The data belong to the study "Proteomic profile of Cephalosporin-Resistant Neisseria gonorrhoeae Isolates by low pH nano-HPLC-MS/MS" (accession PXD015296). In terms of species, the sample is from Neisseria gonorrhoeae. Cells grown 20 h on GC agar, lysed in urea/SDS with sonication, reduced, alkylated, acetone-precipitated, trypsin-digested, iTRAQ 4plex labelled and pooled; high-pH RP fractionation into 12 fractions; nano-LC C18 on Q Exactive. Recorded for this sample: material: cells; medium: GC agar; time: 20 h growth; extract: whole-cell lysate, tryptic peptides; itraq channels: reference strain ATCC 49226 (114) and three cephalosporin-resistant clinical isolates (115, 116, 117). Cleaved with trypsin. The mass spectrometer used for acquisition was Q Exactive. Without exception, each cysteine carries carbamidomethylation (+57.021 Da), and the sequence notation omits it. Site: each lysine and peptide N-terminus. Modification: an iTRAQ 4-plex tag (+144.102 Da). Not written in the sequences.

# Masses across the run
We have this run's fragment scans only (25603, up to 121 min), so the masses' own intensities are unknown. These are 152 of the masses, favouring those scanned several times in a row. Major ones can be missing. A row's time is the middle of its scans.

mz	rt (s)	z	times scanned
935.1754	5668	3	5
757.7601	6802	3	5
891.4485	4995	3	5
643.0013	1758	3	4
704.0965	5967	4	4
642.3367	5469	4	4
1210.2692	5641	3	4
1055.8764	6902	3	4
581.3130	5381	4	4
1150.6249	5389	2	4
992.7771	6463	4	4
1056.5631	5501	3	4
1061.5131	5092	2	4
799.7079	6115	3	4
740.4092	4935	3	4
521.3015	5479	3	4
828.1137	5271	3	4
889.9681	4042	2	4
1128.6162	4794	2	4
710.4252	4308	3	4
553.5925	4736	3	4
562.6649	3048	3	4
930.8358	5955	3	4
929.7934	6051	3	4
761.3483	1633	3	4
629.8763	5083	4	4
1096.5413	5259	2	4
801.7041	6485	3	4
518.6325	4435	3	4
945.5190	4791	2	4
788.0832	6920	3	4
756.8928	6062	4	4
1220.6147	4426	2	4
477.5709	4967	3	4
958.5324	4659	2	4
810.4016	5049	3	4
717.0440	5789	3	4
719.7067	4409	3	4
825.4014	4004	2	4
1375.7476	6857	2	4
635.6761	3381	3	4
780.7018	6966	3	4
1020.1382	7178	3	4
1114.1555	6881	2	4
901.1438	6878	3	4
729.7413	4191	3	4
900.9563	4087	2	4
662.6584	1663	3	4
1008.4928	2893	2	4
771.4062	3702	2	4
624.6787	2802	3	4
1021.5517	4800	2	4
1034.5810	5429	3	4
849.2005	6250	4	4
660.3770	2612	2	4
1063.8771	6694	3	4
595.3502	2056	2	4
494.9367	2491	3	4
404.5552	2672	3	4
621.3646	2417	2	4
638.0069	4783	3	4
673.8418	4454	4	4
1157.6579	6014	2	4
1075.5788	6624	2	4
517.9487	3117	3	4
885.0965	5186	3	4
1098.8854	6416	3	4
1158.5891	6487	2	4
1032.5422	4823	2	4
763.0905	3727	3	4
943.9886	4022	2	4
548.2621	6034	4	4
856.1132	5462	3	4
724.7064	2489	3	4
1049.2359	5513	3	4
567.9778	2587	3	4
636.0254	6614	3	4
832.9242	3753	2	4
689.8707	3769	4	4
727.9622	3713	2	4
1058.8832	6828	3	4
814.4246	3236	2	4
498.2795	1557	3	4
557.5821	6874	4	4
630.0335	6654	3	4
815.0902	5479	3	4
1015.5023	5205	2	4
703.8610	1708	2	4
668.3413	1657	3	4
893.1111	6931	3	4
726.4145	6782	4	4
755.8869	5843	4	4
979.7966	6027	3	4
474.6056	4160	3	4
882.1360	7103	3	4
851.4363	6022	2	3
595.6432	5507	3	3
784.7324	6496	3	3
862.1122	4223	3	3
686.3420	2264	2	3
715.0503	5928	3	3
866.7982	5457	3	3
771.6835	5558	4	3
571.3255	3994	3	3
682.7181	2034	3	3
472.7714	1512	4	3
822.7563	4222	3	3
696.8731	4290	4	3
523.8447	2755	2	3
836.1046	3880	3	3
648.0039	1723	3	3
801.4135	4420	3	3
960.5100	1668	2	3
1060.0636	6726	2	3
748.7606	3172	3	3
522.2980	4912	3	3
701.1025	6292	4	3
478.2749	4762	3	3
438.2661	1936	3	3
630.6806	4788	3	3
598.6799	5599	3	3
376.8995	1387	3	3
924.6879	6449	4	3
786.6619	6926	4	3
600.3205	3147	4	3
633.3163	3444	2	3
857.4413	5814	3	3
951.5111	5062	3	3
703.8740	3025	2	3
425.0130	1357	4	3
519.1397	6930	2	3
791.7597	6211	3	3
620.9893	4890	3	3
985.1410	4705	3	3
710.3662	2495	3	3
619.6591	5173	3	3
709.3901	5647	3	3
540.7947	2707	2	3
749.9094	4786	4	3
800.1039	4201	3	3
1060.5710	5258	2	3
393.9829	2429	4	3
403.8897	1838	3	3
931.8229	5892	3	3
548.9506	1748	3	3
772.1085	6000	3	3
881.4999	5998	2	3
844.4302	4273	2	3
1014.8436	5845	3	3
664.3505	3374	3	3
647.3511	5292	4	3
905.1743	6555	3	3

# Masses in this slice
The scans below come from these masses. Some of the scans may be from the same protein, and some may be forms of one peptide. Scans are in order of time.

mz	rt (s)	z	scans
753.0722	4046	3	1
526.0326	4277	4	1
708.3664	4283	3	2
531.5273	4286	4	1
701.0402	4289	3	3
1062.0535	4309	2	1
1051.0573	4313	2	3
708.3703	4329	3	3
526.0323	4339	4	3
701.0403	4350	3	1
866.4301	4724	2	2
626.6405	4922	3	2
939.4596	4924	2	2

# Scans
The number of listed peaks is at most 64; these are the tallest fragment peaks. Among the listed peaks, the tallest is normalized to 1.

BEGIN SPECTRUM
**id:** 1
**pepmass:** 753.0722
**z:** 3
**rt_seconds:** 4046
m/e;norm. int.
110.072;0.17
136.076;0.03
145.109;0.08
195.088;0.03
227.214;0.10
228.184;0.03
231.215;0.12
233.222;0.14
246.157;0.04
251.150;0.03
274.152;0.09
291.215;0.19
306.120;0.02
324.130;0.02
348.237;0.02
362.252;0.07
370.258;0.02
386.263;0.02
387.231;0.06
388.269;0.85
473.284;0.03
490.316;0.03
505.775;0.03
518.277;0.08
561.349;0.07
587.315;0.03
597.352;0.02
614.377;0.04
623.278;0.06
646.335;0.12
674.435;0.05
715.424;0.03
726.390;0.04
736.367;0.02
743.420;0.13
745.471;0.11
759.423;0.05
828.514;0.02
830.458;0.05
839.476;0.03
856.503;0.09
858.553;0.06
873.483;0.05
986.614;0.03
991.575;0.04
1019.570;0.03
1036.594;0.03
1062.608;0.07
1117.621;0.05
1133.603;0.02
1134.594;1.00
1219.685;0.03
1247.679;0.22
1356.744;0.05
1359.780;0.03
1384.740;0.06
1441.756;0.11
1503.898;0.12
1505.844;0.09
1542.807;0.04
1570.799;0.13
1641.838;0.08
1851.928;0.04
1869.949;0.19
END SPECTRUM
Top hit: RIAEELYDLHGEAIDPK (confident)
Protein: Fe-S cluster assembly protein IscX (iscX, A0A1D3I572)
Interpreted peaks: [(291.22, "y1 +K"), (388.27, "y2 +P"), (873.48, "y7"), (505.78, "y8^2 +H"), (614.38, "b4"), (743.42, "b5 +E"), (856.50, "b6 +L"), (1019.57, "b7 +Y"), (1134.59, "b8 +D"), (1247.68, "b9 +L"), (1384.74, "b10 +H"), (1441.76, "b11 +G"), (1570.80, "b12 +E"), (1641.84, "b13 +A"), (1869.95, "b15 +ID"), (370.26, "y2-H2O"), (597.35, "b4-NH3"), (726.39, "b5-NH3"), (839.48, "b6-NH3"), (1851.93, "b15-H2O"), (715.42, "a5"), (991.58, "a7"), (1219.69, "a9"), (1356.74, "a10"), (1542.81, "a12"), (195.09, "HG internal"), (251.15, "LH internal"), (306.12, "HGE-H2O internal"), (324.13, "HGE internal"), (110.07, "immonium H"), (136.08, "immonium Y"), (145.11, "whole tag")]
Probable co-eluting peptide: EIMQIALAQAK (2+), giving y2 362.25, y3 490.32, b3 518.28, y4 561.35, b4 646.34, y5 674.44, y6 745.47, b5 759.42, b6 830.46, y7 858.55, y8 986.61

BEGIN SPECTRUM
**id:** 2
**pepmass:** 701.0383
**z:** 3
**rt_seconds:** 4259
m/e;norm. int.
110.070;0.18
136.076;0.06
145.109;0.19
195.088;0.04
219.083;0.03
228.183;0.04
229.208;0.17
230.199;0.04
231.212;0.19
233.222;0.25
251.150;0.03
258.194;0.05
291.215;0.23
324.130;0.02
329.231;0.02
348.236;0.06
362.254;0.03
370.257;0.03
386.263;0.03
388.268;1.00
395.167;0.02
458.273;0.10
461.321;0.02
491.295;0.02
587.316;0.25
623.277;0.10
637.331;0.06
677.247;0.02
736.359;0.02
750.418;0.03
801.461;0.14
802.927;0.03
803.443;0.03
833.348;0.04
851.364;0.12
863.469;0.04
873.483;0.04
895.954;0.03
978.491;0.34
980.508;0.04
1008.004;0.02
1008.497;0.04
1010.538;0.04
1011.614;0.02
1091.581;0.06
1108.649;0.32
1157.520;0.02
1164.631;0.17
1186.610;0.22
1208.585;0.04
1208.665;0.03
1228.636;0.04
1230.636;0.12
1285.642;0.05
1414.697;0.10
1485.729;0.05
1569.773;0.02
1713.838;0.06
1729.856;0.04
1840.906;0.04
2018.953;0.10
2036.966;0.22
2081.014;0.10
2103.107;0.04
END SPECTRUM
Against scan 1, this peptide measures about 156.10 Da lighter. The peaks in common include that scan's y1, y2 and y7. Moved by the same mass: that scan's b4 to 458.27 (b3 here), b5 to 587.32 (b4 here), b7 to 863.47 (b6 here), b8 to 978.49 (b7 here), b9 to 1091.58 (b8 here).
Top hit: IAEELYDLHGEAIDPK (confident)
Protein: Fe-S cluster assembly protein IscX (iscX, A0A1D3I572)
Interpreted peaks: [(291.22, "y1 +K"), (388.27, "y2 +P"), (873.48, "y7"), (1010.54, "y8 +H"), (258.19, "b1 +I"), (329.23, "b2 +A"), (458.27, "b3 +E"), (587.32, "b4 +E"), (863.47, "b6 +LY"), (978.49, "b7 +D"), (1091.58, "b8 +L"), (1228.64, "b9 +H"), (1414.70, "b11 +GE"), (1485.73, "b12 +A"), (1713.84, "b14 +ID"), (370.26, "y2-H2O"), (230.20, "a1"), (195.09, "HG internal"), (251.15, "LH internal"), (324.13, "HGE internal"), (395.17, "HGEA internal"), (110.07, "immonium H"), (136.08, "immonium Y"), (145.11, "whole tag")]

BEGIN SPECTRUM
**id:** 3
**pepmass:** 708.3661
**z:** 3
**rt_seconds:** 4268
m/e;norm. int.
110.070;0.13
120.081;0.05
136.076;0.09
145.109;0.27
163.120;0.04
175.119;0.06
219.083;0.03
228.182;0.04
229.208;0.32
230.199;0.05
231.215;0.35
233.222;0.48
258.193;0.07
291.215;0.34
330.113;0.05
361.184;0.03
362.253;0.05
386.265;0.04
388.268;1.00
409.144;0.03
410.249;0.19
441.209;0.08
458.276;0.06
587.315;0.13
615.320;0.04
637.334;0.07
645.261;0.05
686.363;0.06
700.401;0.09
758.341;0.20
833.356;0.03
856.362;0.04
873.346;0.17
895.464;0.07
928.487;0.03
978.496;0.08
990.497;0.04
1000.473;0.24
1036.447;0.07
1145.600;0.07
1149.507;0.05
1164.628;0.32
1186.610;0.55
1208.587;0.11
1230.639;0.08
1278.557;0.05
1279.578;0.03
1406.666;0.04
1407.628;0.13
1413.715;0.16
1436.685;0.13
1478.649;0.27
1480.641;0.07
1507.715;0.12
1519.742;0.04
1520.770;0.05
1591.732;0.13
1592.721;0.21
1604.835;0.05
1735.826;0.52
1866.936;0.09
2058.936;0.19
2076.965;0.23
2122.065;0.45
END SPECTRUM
Relative to scan 2, the neutral mass is about 21.98 Da heavier. Recurring here: scan 2's b1, b3, b4, b7, y1 and y2. Shifted by that mass: that scan's b11 to 1436.69, b12 to 1507.72, b14 to 1735.83, y7 to 895.46.
Top hit: IAEELYDLHGEAIDPK, carrying a sodium ion in place of a proton (+21.982 Da) at an undetermined site (fairly confident)
Protein: Fe-S cluster assembly protein IscX (iscX, A0A1D3I572)
Interpreted peaks: [(291.22, "y1 +K"), (388.27, "y2 +P"), (895.46, "y7"), (1145.60, "y9 +LH"), (258.19, "b1 +I"), (458.28, "b3 +AE"), (587.32, "b4 +E"), (700.40, "b5 +L"), (978.50, "b7 +YD"), (1436.69, "b11"), (1507.72, "b12 +A"), (1735.83, "b14 +ID"), (1406.67, "y11-NH3"), (1519.74, "y12-NH3"), (230.20, "a1"), (110.07, "immonium H"), (136.08, "immonium Y"), (145.11, "whole tag")]

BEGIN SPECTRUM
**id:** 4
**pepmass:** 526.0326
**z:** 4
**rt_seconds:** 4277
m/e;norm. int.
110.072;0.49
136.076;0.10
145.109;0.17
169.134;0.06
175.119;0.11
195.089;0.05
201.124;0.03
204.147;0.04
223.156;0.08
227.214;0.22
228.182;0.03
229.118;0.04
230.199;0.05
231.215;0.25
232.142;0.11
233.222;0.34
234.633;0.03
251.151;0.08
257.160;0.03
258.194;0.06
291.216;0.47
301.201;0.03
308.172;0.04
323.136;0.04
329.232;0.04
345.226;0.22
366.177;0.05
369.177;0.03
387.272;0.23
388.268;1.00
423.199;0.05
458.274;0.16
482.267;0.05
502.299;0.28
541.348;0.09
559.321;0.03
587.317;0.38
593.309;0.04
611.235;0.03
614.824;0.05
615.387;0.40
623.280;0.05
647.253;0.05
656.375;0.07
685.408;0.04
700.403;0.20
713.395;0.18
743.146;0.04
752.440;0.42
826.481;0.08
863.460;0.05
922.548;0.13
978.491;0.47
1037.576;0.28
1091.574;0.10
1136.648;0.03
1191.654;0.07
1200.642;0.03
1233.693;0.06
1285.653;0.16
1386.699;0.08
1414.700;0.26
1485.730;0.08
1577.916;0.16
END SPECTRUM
Same neutral mass as scan 2, in a different charge state and at about the same time. Recurring here: that scan's b4, b6, b7, b8, b11, b12, y1 and y2.
Top hit: IAEELYDLHGEAIDPK (confident)
Protein: Fe-S cluster assembly protein IscX (iscX, A0A1D3I572)
Interpreted peaks: [(291.22, "y1 +K"), (388.27, "y2 +P"), (258.19, "b1 +I"), (329.23, "b2 +A"), (458.27, "b3 +E"), (587.32, "b4 +E"), (700.40, "b5 +L"), (863.46, "b6 +Y"), (978.49, "b7 +D"), (1091.57, "b8 +L"), (614.82, "b9^2 +H"), (1285.65, "b10 +G"), (1414.70, "b11 +E"), (1485.73, "b12 +A"), (230.20, "a1"), (559.32, "a4"), (1386.70, "a11"), (195.09, "HG internal"), (201.12, "DL-CO internal"), (223.16, "LH-CO internal"), (229.12, "DL internal"), (251.15, "LH internal"), (308.17, "LHG internal"), (366.18, "DLH internal"), (423.20, "DLHG internal"), (110.07, "immonium H"), (136.08, "immonium Y"), (145.11, "whole tag")]
Probable co-eluting peptide: SLPVDGLHIDLVR (3+), giving y1 175.12, b2 345.23, y3 387.27, y4 502.30, b4 541.35, y5 615.39, b5 656.38, b6 713.40, y6 752.44, b7 826.48, y8 922.55, y9 1037.58, y10 1136.65, b10 1191.65, y11 1233.69

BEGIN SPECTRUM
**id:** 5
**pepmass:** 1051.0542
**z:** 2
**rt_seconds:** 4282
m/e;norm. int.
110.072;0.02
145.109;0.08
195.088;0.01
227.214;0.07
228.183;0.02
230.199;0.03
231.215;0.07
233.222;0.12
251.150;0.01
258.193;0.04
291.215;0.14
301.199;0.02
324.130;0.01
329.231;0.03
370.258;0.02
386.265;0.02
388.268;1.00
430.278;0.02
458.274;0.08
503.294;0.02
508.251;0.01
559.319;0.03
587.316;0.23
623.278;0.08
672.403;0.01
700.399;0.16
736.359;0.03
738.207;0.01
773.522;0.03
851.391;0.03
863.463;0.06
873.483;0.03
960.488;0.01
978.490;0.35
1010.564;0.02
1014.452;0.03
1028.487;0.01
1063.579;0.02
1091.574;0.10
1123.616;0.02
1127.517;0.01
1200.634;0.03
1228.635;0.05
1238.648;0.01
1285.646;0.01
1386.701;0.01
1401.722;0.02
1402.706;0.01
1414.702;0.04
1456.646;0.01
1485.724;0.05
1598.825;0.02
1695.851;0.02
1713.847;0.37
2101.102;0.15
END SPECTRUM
Same neutral mass as scan 2, in a different charge state and at about the same time. The peaks in common include scan 2's b8, b9, b11, b12, b14, y1, y2 and y7.
Top hit: IAEELYDLHGEAIDPK (confident)
Protein: Fe-S cluster assembly protein IscX (iscX, A0A1D3I572)
Interpreted peaks: [(291.22, "y1 +K"), (388.27, "y2 +P"), (503.29, "y3 +D"), (873.48, "y7"), (1123.62, "y9 +LH"), (1238.65, "y10 +D"), (1401.72, "y11 +Y"), (258.19, "b1 +I"), (329.23, "b2 +A"), (458.27, "b3 +E"), (587.32, "b4 +E"), (700.40, "b5 +L"), (863.46, "b6 +Y"), (978.49, "b7 +D"), (1091.57, "b8 +L"), (1228.64, "b9 +H"), (1285.65, "b10 +G"), (1414.70, "b11 +E"), (1485.72, "b12 +A"), (1598.83, "b13 +I"), (1713.85, "b14 +D"), (370.26, "y2-H2O"), (960.49, "b7-H2O"), (230.20, "a1"), (430.28, "a3"), (559.32, "a4"), (672.40, "a5"), (1063.58, "a8"), (1200.63, "a9"), (1386.70, "a11"), (2101.10, "precursor"), (195.09, "HG internal"), (251.15, "LH internal"), (324.13, "HGE internal"), (110.07, "immonium H"), (145.11, "whole tag")]

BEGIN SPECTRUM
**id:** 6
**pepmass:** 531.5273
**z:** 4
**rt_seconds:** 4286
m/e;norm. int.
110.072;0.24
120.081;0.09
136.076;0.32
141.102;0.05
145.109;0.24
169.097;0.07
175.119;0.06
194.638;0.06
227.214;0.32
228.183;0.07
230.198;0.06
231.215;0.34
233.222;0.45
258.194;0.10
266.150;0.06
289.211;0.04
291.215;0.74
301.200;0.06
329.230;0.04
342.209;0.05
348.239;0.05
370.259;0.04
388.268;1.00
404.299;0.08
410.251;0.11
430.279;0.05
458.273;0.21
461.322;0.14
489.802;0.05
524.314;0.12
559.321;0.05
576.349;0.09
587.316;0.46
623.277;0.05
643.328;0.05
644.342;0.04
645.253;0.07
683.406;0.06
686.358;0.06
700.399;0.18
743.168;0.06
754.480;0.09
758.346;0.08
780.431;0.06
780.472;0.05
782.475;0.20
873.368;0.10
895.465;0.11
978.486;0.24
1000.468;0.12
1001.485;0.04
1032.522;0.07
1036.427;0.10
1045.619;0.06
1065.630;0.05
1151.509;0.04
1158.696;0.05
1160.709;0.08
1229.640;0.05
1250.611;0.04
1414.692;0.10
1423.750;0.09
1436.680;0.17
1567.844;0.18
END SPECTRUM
The same neutral mass as scan 3, at another charge and at about the same time. Shared peaks include that scan's b3, b4, b5, b7, b11, y1, y2 and y7.
Top hit: IAEELYDLHGEAIDPK + a sodium ion in place of a proton (+21.982 Da) (site open) (fairly confident)
Protein: Fe-S cluster assembly protein IscX (iscX, A0A1D3I572)
Interpreted peaks: [(291.22, "y1 +K"), (388.27, "y2 +P"), (194.64, "y2^2"), (895.47, "y7"), (1032.52, "y8 +H"), (258.19, "b1 +I"), (329.23, "b2 +A"), (458.27, "b3 +E"), (587.32, "b4 +E"), (700.40, "b5 +L"), (978.49, "b7 +YD"), (643.33, "b10^2 +LHG"), (1436.68, "b11 +E[Cation:Na]"), (370.26, "y2-H2O"), (230.20, "a1"), (430.28, "a3"), (559.32, "a4"), (110.07, "immonium H"), (136.08, "immonium Y"), (145.11, "whole tag")]

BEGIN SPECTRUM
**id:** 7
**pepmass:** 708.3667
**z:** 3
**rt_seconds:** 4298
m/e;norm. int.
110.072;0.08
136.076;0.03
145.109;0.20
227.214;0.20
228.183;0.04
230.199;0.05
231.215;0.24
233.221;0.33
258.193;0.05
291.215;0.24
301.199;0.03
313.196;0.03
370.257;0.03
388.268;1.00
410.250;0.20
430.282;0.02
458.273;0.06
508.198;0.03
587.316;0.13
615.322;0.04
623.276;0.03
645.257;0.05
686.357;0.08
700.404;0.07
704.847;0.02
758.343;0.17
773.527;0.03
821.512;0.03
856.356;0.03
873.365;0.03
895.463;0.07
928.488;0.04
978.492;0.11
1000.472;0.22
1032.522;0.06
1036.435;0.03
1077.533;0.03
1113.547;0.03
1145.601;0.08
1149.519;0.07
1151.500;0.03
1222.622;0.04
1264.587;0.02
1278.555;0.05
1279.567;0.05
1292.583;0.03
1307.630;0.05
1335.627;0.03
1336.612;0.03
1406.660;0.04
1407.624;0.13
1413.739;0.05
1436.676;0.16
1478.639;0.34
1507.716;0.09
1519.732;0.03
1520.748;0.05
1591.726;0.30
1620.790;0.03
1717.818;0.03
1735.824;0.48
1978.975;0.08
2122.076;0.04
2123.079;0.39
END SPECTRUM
The same precursor as scan 3. Shared peaks include that scan's b7, b11, b12, b14, y1, y2, y7 and y9.
Top hit: IAEELYDLHGEAIDPK and a sodium ion in place of a proton (+21.982 Da), position not fixed by the fragments (fairly confident)
Protein: Fe-S cluster assembly protein IscX (iscX, A0A1D3I572)
Interpreted peaks: [(291.22, "y1 +K"), (388.27, "y2 +P"), (895.46, "y7"), (1032.52, "y8 +H"), (1145.60, "y9 +L"), (258.19, "b1 +I"), (458.27, "b3 +AE"), (587.32, "b4 +E"), (700.40, "b5 +L"), (978.49, "b7 +YD"), (1436.68, "b11"), (1507.72, "b12 +A"), (1620.79, "b13 +I"), (1735.82, "b14 +D"), (370.26, "y2-H2O"), (1406.66, "y11-NH3"), (1717.82, "b14-H2O"), (230.20, "a1"), (430.28, "a3"), (2123.08, "precursor"), (110.07, "immonium H"), (136.08, "immonium Y"), (145.11, "whole tag")]

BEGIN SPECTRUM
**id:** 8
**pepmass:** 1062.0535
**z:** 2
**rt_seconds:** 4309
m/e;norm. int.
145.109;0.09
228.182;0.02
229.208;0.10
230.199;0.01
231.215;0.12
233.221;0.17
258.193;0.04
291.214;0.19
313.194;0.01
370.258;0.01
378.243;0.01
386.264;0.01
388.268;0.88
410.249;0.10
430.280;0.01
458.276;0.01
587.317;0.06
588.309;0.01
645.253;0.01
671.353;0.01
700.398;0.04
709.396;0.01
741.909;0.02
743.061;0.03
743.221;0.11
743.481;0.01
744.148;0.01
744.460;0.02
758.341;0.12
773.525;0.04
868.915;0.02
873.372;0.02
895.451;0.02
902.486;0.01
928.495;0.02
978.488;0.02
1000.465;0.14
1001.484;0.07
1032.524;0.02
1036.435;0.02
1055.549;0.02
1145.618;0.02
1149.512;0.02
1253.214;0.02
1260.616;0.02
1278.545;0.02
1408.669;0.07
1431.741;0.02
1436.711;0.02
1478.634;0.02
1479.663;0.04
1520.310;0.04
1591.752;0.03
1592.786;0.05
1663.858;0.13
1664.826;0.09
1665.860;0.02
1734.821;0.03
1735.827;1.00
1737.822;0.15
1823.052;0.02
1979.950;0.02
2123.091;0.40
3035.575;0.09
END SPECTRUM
Same neutral mass as scan 6, at another charge and at about the same time. A modification may sit on another residue here, which would move the fragments between the two sites. Shared peaks include scan 6's b3, b4, b5, b7, y1, y2, y7 and y8.
Top hit: IAEELYDLHGEAIDPK plus a sodium ion in place of a proton (+21.982 Da), site not determined (fairly confident)
Protein: Fe-S cluster assembly protein IscX (iscX, A0A1D3I572)
Interpreted peaks: [(291.21, "y1 +K"), (388.27, "y2 +P"), (709.40, "y5 +AID[Cation:Na]"), (895.45, "y7 +GE"), (1032.52, "y8 +H"), (1145.62, "y9 +L"), (1260.62, "y10 +D"), (258.19, "b1 +I"), (458.28, "b3 +AE"), (587.32, "b4 +E"), (700.40, "b5 +L"), (978.49, "b7 +YD"), (1735.83, "b14"), (370.26, "y2-H2O"), (230.20, "a1"), (430.28, "a3"), (2123.09, "precursor"), (145.11, "whole tag")]

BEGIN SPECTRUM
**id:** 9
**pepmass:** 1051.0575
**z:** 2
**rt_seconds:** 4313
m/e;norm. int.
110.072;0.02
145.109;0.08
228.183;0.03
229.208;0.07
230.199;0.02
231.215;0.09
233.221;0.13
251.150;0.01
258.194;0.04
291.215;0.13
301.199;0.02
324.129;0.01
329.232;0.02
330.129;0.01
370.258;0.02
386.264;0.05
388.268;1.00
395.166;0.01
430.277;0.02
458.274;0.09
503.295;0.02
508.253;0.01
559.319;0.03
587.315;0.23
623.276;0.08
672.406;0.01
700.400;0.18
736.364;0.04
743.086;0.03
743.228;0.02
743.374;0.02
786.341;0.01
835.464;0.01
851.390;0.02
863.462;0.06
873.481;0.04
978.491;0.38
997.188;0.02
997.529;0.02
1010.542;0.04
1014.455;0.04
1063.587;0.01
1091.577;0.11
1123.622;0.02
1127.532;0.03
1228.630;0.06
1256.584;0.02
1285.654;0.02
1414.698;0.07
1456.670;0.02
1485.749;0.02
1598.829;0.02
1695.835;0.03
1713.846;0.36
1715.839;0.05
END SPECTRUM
Same neutral mass as scan 4, in a different charge state. Shared peaks include that scan's b5, b6, b7, b8, b10, b11, y1 and y2.
Top hit: IAEELYDLHGEAIDPK (confident)
Protein: Fe-S cluster assembly protein IscX (iscX, A0A1D3I572)
Interpreted peaks: [(291.22, "y1 +K"), (388.27, "y2 +P"), (503.30, "y3 +D"), (873.48, "y7"), (1010.54, "y8 +H"), (1123.62, "y9 +L"), (258.19, "b1 +I"), (329.23, "b2 +A"), (458.27, "b3 +E"), (587.32, "b4 +E"), (700.40, "b5 +L"), (863.46, "b6 +Y"), (978.49, "b7 +D"), (1091.58, "b8 +L"), (1228.63, "b9 +H"), (1285.65, "b10 +G"), (1414.70, "b11 +E"), (743.37, "b12^2 +A"), (1598.83, "b13 +I"), (1713.85, "b14 +D"), (370.26, "y2-H2O"), (1695.84, "b14-H2O"), (230.20, "a1"), (430.28, "a3"), (559.32, "a4"), (672.41, "a5"), (835.46, "a6"), (251.15, "LH internal"), (324.13, "HGE internal"), (330.13, "AEE internal"), (395.17, "HGEA internal"), (110.07, "immonium H"), (145.11, "whole tag")]

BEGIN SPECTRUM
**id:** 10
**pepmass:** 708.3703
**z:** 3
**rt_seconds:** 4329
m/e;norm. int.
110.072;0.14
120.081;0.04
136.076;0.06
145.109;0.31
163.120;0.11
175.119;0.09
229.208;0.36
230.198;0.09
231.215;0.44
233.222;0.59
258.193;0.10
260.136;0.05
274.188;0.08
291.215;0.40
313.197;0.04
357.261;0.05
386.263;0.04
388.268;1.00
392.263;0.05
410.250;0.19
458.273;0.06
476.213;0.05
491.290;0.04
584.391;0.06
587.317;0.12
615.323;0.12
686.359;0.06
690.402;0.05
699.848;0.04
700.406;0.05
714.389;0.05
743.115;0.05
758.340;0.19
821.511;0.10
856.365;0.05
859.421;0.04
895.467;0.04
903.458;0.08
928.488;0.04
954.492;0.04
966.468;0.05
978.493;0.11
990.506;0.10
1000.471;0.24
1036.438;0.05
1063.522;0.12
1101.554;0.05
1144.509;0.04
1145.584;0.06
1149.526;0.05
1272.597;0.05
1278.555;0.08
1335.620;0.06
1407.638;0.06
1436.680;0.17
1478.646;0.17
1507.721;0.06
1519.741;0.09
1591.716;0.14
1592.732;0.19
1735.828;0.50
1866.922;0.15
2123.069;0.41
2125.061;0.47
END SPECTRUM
Top hit: unknown

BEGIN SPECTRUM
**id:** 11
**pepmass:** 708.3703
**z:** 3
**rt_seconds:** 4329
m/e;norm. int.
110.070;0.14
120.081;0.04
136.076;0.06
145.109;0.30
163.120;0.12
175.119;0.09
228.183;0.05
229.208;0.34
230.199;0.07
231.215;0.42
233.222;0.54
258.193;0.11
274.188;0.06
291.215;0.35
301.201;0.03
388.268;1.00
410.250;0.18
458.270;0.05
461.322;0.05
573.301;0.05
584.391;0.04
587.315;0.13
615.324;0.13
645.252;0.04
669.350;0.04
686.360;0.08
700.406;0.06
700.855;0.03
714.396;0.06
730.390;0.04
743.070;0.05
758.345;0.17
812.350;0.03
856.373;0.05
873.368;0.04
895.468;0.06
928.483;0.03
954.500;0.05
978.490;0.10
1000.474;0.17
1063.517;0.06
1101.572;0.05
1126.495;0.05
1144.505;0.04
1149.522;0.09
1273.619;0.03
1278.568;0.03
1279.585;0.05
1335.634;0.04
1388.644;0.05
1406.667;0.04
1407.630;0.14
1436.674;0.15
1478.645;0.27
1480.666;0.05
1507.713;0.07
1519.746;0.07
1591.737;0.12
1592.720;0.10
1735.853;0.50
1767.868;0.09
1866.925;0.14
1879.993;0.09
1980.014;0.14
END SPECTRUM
Top hit: no peptide assigned

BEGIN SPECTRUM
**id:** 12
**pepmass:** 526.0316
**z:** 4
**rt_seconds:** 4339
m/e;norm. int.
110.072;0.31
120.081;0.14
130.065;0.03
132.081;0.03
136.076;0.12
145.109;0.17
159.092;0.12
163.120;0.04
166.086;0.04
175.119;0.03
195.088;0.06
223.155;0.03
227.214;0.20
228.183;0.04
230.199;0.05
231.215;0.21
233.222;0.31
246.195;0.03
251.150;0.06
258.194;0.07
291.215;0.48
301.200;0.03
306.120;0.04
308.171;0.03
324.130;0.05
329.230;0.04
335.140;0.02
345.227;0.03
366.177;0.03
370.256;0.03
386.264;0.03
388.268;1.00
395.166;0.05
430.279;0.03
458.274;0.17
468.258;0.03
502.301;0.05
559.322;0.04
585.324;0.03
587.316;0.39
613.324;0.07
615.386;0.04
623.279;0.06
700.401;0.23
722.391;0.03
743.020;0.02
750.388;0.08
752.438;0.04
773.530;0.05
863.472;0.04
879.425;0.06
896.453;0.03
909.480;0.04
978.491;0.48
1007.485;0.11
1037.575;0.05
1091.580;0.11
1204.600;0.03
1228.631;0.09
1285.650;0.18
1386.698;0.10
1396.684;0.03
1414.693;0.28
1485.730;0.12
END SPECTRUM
The same neutral mass as scan 9, in a different charge state and at about the same time. Shared peaks include that scan's b5, b7, b8, b9, b10, b11, y1 and y2.
Top hit: IAEELYDLHGEAIDPK (confident)
Protein: Fe-S cluster assembly protein IscX (iscX, A0A1D3I572)
Interpreted peaks: [(291.22, "y1 +K"), (388.27, "y2 +P"), (258.19, "b1 +I"), (329.23, "b2 +A"), (458.27, "b3 +E"), (587.32, "b4 +E"), (700.40, "b5 +L"), (978.49, "b7 +YD"), (1091.58, "b8 +L"), (1228.63, "b9 +H"), (1285.65, "b10 +G"), (1414.69, "b11 +E"), (1485.73, "b12 +A"), (370.26, "y2-H2O"), (1396.68, "b11-H2O"), (230.20, "a1"), (430.28, "a3"), (559.32, "a4"), (1386.70, "a11"), (195.09, "HG internal"), (223.16, "LH-CO internal"), (251.15, "LH internal"), (306.12, "HGE-H2O internal"), (308.17, "LHG internal"), (324.13, "HGE internal"), (366.18, "DLH internal"), (395.17, "HGEA internal"), (110.07, "immonium H"), (136.08, "immonium Y"), (145.11, "whole tag")]

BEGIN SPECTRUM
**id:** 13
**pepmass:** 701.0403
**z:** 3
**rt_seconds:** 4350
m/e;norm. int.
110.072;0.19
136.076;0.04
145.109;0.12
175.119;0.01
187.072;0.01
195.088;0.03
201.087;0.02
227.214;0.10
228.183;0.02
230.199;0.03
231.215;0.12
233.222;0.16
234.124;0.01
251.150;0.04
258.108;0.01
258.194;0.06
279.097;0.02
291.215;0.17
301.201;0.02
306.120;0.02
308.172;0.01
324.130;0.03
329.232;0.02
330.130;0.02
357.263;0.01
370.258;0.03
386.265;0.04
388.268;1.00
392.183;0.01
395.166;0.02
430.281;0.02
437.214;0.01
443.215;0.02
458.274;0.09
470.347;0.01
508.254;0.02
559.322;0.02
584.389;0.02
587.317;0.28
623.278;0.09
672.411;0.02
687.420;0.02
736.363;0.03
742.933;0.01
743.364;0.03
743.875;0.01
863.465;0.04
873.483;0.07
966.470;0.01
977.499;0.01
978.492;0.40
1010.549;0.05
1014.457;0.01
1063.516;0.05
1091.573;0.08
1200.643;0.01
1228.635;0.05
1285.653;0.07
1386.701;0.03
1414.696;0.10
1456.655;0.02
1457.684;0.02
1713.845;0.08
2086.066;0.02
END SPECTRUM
Same neutral mass as scan 9, at another charge. Recurring here: scan 9's b10, b11, b12^2, b14, y1, y2, y7 and y8.
Top hit: IAEELYDLHGEAIDPK (confident)
Protein: Fe-S cluster assembly protein IscX (iscX, A0A1D3I572)
Interpreted peaks: [(291.22, "y1 +K"), (388.27, "y2 +P"), (687.42, "y5 +AID"), (873.48, "y7 +GE"), (1010.55, "y8 +H"), (258.19, "b1 +I"), (329.23, "b2 +A"), (458.27, "b3 +E"), (587.32, "b4 +E"), (863.47, "b6 +LY"), (978.49, "b7 +D"), (1091.57, "b8 +L"), (1228.64, "b9 +H"), (1285.65, "b10 +G"), (1414.70, "b11 +E"), (743.36, "b12^2 +A"), (1713.85, "b14 +ID"), (370.26, "y2-H2O"), (230.20, "a1"), (430.28, "a3"), (559.32, "a4"), (1200.64, "a9"), (1386.70, "a11"), (187.07, "GE internal"), (195.09, "HG internal"), (201.09, "AE internal"), (251.15, "LH internal"), (258.11, "GEA internal"), (279.10, "YD internal"), (306.12, "HGE-H2O internal"), (308.17, "LHG internal"), (324.13, "HGE internal"), (330.13, "AEE internal"), (392.18, "LYD internal"), (395.17, "HGEA internal"), (437.21, "LHGE internal"), (443.22, "AEEL internal"), (110.07, "immonium H"), (136.08, "immonium Y"), (145.11, "whole tag")]

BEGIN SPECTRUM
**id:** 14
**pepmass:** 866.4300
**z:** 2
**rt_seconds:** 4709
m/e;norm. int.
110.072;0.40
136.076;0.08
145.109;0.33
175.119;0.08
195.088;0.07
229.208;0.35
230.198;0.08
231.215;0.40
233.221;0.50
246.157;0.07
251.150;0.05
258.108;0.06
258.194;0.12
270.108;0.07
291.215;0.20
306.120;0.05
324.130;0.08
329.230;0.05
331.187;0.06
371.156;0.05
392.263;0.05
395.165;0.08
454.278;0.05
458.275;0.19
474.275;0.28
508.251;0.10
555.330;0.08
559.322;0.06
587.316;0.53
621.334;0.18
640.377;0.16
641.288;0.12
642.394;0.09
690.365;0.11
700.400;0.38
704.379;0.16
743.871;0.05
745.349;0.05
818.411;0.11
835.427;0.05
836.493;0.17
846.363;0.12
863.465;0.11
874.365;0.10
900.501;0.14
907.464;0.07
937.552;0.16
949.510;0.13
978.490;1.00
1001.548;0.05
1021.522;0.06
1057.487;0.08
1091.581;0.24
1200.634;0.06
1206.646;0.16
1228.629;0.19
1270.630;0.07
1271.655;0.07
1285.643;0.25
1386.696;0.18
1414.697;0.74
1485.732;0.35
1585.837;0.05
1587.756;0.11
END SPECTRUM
Against scan 2, this peptide measures about 369.25 Da lighter. Shared peaks include that scan's b3, b4, b6, b7, b8, b9, b11 and b12. Shifted by that mass: that scan's y8 to 641.29 (y6 here).
Top hit: IAEELYDLHGEAID (confident)
Protein: Fe-S cluster assembly protein IscX (iscX, A0A1D3I572)
Interpreted peaks: [(641.29, "y6"), (258.19, "b1 +I"), (329.23, "b2 +A"), (458.28, "b3 +E"), (587.32, "b4 +E"), (700.40, "b5 +L"), (863.47, "b6 +Y"), (978.49, "b7 +D"), (1091.58, "b8 +L"), (1228.63, "b9 +H"), (1285.64, "b10 +G"), (1414.70, "b11 +E"), (1485.73, "b12 +A"), (230.20, "a1"), (559.32, "a4"), (1200.63, "a9"), (1386.70, "a11"), (195.09, "HG internal"), (251.15, "LH internal"), (258.11, "GEA internal"), (306.12, "HGE-H2O internal"), (324.13, "HGE internal"), (395.17, "HGEA internal"), (110.07, "immonium H"), (136.08, "immonium Y"), (145.11, "whole tag")]

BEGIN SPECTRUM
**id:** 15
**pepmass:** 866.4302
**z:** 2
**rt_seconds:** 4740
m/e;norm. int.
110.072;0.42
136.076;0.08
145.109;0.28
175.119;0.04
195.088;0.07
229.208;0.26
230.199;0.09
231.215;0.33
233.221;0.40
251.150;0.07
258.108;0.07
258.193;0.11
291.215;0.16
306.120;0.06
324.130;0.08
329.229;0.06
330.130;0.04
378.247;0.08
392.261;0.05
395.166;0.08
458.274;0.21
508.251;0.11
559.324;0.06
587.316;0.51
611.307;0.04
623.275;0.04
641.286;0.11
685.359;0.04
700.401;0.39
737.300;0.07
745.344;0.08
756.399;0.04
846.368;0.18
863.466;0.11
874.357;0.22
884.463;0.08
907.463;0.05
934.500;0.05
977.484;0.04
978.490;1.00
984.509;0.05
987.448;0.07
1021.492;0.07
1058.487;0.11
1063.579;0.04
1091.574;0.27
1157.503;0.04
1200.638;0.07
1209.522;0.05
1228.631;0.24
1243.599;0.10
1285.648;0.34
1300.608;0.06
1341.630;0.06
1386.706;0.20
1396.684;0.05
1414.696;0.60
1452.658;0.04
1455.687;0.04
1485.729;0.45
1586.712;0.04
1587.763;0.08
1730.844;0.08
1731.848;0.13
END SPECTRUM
The same precursor as scan 14. Shared peaks include scan 14's b6, b7, b8, b9, b10, b11, b12 and y6.
Top hit: IAEELYDLHGEAID (confident)
Protein: Fe-S cluster assembly protein IscX (iscX, A0A1D3I572)
Interpreted peaks: [(641.29, "y6"), (258.19, "b1 +I"), (329.23, "b2 +A"), (458.27, "b3 +E"), (587.32, "b4 +E"), (700.40, "b5 +L"), (863.47, "b6 +Y"), (978.49, "b7 +D"), (1091.57, "b8 +L"), (1228.63, "b9 +H"), (1285.65, "b10 +G"), (1414.70, "b11 +E"), (1485.73, "b12 +A"), (623.28, "y6-H2O"), (1396.68, "b11-H2O"), (230.20, "a1"), (559.32, "a4"), (1063.58, "a8"), (1200.64, "a9"), (1386.71, "a11"), (1731.85, "precursor"), (195.09, "HG internal"), (251.15, "LH internal"), (258.11, "GEA internal"), (306.12, "HGE-H2O internal"), (324.13, "HGE internal"), (330.13, "AEE internal"), (395.17, "HGEA internal"), (110.07, "immonium H"), (136.08, "immonium Y"), (145.11, "whole tag")]

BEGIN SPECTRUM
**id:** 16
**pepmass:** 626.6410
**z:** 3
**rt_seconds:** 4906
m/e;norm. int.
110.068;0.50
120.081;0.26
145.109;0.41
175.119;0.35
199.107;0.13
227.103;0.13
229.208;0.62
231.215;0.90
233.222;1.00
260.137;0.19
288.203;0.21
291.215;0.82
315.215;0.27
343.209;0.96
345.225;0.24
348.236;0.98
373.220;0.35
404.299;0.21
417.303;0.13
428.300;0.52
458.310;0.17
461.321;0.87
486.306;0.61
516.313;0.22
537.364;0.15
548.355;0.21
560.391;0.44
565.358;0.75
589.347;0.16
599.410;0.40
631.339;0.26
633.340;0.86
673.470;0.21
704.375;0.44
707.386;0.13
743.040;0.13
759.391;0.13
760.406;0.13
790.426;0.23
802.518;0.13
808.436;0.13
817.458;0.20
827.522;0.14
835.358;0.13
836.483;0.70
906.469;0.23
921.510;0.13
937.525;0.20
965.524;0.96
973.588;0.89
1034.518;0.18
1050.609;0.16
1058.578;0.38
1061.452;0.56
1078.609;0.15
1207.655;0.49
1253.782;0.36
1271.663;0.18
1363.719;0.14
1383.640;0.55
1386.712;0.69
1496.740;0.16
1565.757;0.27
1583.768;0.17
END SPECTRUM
Top hit: DLIM[Oxidation]ALPEFDDDPAR (confident)
Protein: Fe-S cluster assembly protein IscX (iscX, A0A1D3I572)
Interpreted peaks: [(175.12, "y1 +R"), (343.21, "y3 +PA"), (835.36, "y7"), (1061.45, "y9 +PE"), (260.14, "b1 +D"), (373.22, "b2 +L"), (486.31, "b3 +I"), (633.34, "b4 +M[Oxidation]"), (704.38, "b5 +A"), (817.46, "b6 +L"), (345.23, "a2"), (458.31, "a3"), (120.08, "immonium F"), (145.11, "whole tag")]
Probable co-eluting peptide: GIIHVGDEIEIVGLK (3+), giving y1 291.22, b2 315.22, y2 404.30, b3 428.30, y3 461.32, y4 560.39, b4 565.36, y5 673.47, y6 802.52

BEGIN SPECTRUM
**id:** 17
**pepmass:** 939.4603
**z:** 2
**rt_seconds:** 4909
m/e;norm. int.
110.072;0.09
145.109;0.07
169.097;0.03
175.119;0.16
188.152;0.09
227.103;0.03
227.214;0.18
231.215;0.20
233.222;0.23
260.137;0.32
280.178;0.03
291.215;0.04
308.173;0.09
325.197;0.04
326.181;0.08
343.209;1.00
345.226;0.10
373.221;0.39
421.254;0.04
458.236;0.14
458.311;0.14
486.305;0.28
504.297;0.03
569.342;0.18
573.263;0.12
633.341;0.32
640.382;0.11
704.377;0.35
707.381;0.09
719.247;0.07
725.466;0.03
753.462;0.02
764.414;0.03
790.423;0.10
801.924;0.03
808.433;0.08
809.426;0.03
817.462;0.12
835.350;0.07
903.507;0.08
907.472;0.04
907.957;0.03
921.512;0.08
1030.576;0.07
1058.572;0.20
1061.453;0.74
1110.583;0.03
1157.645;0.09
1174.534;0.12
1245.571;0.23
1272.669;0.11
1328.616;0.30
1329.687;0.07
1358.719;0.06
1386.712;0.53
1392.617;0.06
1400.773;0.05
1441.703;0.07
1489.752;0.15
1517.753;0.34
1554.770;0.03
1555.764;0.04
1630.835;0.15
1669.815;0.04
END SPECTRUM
Same neutral mass as scan 16, in a different charge state and at about the same time. The peaks in common include scan 16's b2, b3, b4, b5, b6, y1, y3 and y9.
Top hit: DLIM[Oxidation]ALPEFDDDPAR (confident)
Protein: Fe-S cluster assembly protein IscX (iscX, A0A1D3I572)
Interpreted peaks: [(175.12, "y1 +R"), (343.21, "y3 +PA"), (458.24, "y4 +D"), (573.26, "y5 +D"), (1061.45, "y9"), (1174.53, "y10 +L"), (1245.57, "y11 +A"), (1392.62, "y12 +M[Oxidation]"), (260.14, "b1 +D"), (373.22, "b2 +L"), (486.31, "b3 +I"), (633.34, "b4 +M[Oxidation]"), (704.38, "b5 +A"), (817.46, "b6 +L"), (325.20, "y3-H2O"), (326.18, "y3-NH3"), (1328.62, "y12-CH4SO"), (1441.70, "y13-CH4SO"), (569.34, "b4-CH4SO"), (640.38, "b5-CH4SO"), (753.46, "b6-CH4SO"), (345.23, "a2"), (458.31, "a3"), (169.10, "PA internal"), (227.10, "PE internal"), (719.25, "PEFDDD internal"), (145.11, "whole tag")]

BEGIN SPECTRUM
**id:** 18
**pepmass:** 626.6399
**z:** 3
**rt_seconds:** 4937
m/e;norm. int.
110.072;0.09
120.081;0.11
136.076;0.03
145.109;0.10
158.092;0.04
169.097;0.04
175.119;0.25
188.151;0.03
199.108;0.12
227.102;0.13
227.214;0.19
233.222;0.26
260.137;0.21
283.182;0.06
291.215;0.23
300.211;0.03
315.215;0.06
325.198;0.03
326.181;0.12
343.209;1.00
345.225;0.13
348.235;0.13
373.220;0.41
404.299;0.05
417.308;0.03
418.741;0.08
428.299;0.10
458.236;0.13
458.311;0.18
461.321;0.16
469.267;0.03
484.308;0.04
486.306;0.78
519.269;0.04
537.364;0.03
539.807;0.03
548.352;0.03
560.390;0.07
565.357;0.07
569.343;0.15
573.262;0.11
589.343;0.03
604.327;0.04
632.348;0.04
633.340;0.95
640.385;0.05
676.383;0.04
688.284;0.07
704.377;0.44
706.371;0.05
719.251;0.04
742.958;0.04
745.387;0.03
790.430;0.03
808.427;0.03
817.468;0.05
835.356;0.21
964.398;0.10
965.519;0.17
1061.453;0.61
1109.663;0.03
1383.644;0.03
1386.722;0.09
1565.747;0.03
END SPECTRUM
The same precursor as scan 16. The peaks in common include that scan's b3, b4, b5, b6, y1, y3, y7 and y9.
Top hit: DLIM[Oxidation]ALPEFDDDPAR (confident)
Protein: Fe-S cluster assembly protein IscX (iscX, A0A1D3I572)
Interpreted peaks: [(175.12, "y1 +R"), (343.21, "y3 +PA"), (458.24, "y4 +D"), (573.26, "y5 +D"), (688.28, "y6 +D"), (835.36, "y7 +F"), (964.40, "y8 +E"), (1061.45, "y9 +P"), (260.14, "b1 +D"), (373.22, "b2 +L"), (486.31, "b3 +I"), (633.34, "b4 +M[Oxidation]"), (704.38, "b5 +A"), (817.47, "b6 +L"), (158.09, "y1-NH3"), (325.20, "y3-H2O"), (326.18, "y3-NH3"), (569.34, "b4-CH4SO"), (345.23, "a2"), (458.31, "a3"), (676.38, "a5"), (169.10, "PA internal"), (199.11, "PE-CO internal"), (227.10, "PE internal"), (719.25, "PEFDDD internal"), (120.08, "immonium F"), (145.11, "whole tag")]
Probable co-eluting peptide: GIIHVGDEIEIVGLK (3+), giving y1 291.22, b2 315.22, y2 404.30, b3 428.30, y3 461.32, y4 560.39, b4 565.36, b8 965.52

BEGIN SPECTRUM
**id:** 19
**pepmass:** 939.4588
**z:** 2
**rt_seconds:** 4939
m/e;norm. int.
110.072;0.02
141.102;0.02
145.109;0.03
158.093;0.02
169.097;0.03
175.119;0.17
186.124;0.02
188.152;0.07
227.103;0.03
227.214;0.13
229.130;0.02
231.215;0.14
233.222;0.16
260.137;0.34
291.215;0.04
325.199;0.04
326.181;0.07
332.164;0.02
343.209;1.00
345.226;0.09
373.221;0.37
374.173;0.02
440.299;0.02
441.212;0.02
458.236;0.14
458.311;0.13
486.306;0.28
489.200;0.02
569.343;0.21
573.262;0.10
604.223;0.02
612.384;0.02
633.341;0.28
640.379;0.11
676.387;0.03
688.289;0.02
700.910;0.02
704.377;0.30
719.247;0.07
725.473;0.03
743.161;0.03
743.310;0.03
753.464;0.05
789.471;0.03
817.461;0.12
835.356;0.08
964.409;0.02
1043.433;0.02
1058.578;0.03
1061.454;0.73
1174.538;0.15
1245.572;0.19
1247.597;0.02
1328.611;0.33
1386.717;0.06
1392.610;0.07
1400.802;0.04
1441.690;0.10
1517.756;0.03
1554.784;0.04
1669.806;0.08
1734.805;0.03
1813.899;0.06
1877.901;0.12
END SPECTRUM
The same neutral mass as scan 16, at another charge. Shared peaks include that scan's b3, b4, b5, b6, y1, y3, y7 and y9.
Top hit: DLIM[Oxidation]ALPEFDDDPAR (confident)
Protein: Fe-S cluster assembly protein IscX (iscX, A0A1D3I572)
Interpreted peaks: [(175.12, "y1 +R"), (343.21, "y3 +PA"), (458.24, "y4 +D"), (573.26, "y5 +D"), (688.29, "y6 +D"), (835.36, "y7 +F"), (964.41, "y8 +E"), (1061.45, "y9 +P"), (1174.54, "y10 +L"), (1245.57, "y11 +A"), (1392.61, "y12 +M[Oxidation]"), (260.14, "b1 +D"), (373.22, "b2 +L"), (486.31, "b3 +I"), (633.34, "b4 +M[Oxidation]"), (704.38, "b5 +A"), (817.46, "b6 +L"), (158.09, "y1-NH3"), (229.13, "y2-NH3"), (325.20, "y3-H2O"), (326.18, "y3-NH3"), (441.21, "y4-NH3"), (1328.61, "y12-CH4SO"), (1441.69, "y13-CH4SO"), (1554.78, "y14-CH4SO"), (569.34, "b4-CH4SO"), (640.38, "b5-CH4SO"), (753.46, "b6-CH4SO"), (345.23, "a2"), (458.31, "a3"), (676.39, "a5"), (789.47, "a6"), (1877.90, "precursor"), (141.10, "PA-CO internal"), (169.10, "PA internal"), (227.10, "PE internal"), (332.16, "IM[Oxidation]A internal"), (374.17, "PEF internal"), (489.20, "PEFD internal"), (604.22, "PEFDD internal"), (145.11, "whole tag")]

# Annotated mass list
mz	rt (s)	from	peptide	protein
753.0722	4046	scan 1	RIAEELYDLHGEAIDPK	iscX
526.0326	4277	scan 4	IAEELYDLHGEAIDPK	iscX
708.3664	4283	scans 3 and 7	IAEELYDLHGEAIDPK and a sodium ion in place of a proton (+21.982 Da), position not fixed by the fragments	iscX
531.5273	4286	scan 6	IAEELYDLHGEAIDPK + a sodium ion in place of a proton (+21.982 Da) (site open)	iscX
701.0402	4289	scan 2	IAEELYDLHGEAIDPK	iscX
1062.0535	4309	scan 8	IAEELYDLHGEAIDPK with a sodium ion in place of a proton (+21.982 Da) (unlocalised)	iscX
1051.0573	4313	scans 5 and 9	IAEELYDLHGEAIDPK	iscX
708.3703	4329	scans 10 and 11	unlabelled	-
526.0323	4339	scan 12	IAEELYDLHGEAIDPK	iscX
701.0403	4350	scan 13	IAEELYDLHGEAIDPK	iscX
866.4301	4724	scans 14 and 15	IAEELYDLHGEAID	iscX
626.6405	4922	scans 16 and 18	DLIM[Oxidation]ALPEFDDDPAR	iscX
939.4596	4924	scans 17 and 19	DLIM[Oxidation]ALPEFDDDPAR	iscX

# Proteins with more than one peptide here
- Scans 1, 2, 3, 4, 5, 6, 7, 8, 9, 12, 13, 14, 15, 16, 17, 18 and 19: 4 peptides of Fe-S cluster assembly protein IscX (iscX, A0A1D3I572). These scans cover residues 8-24 and 33-47 of its 65 residues.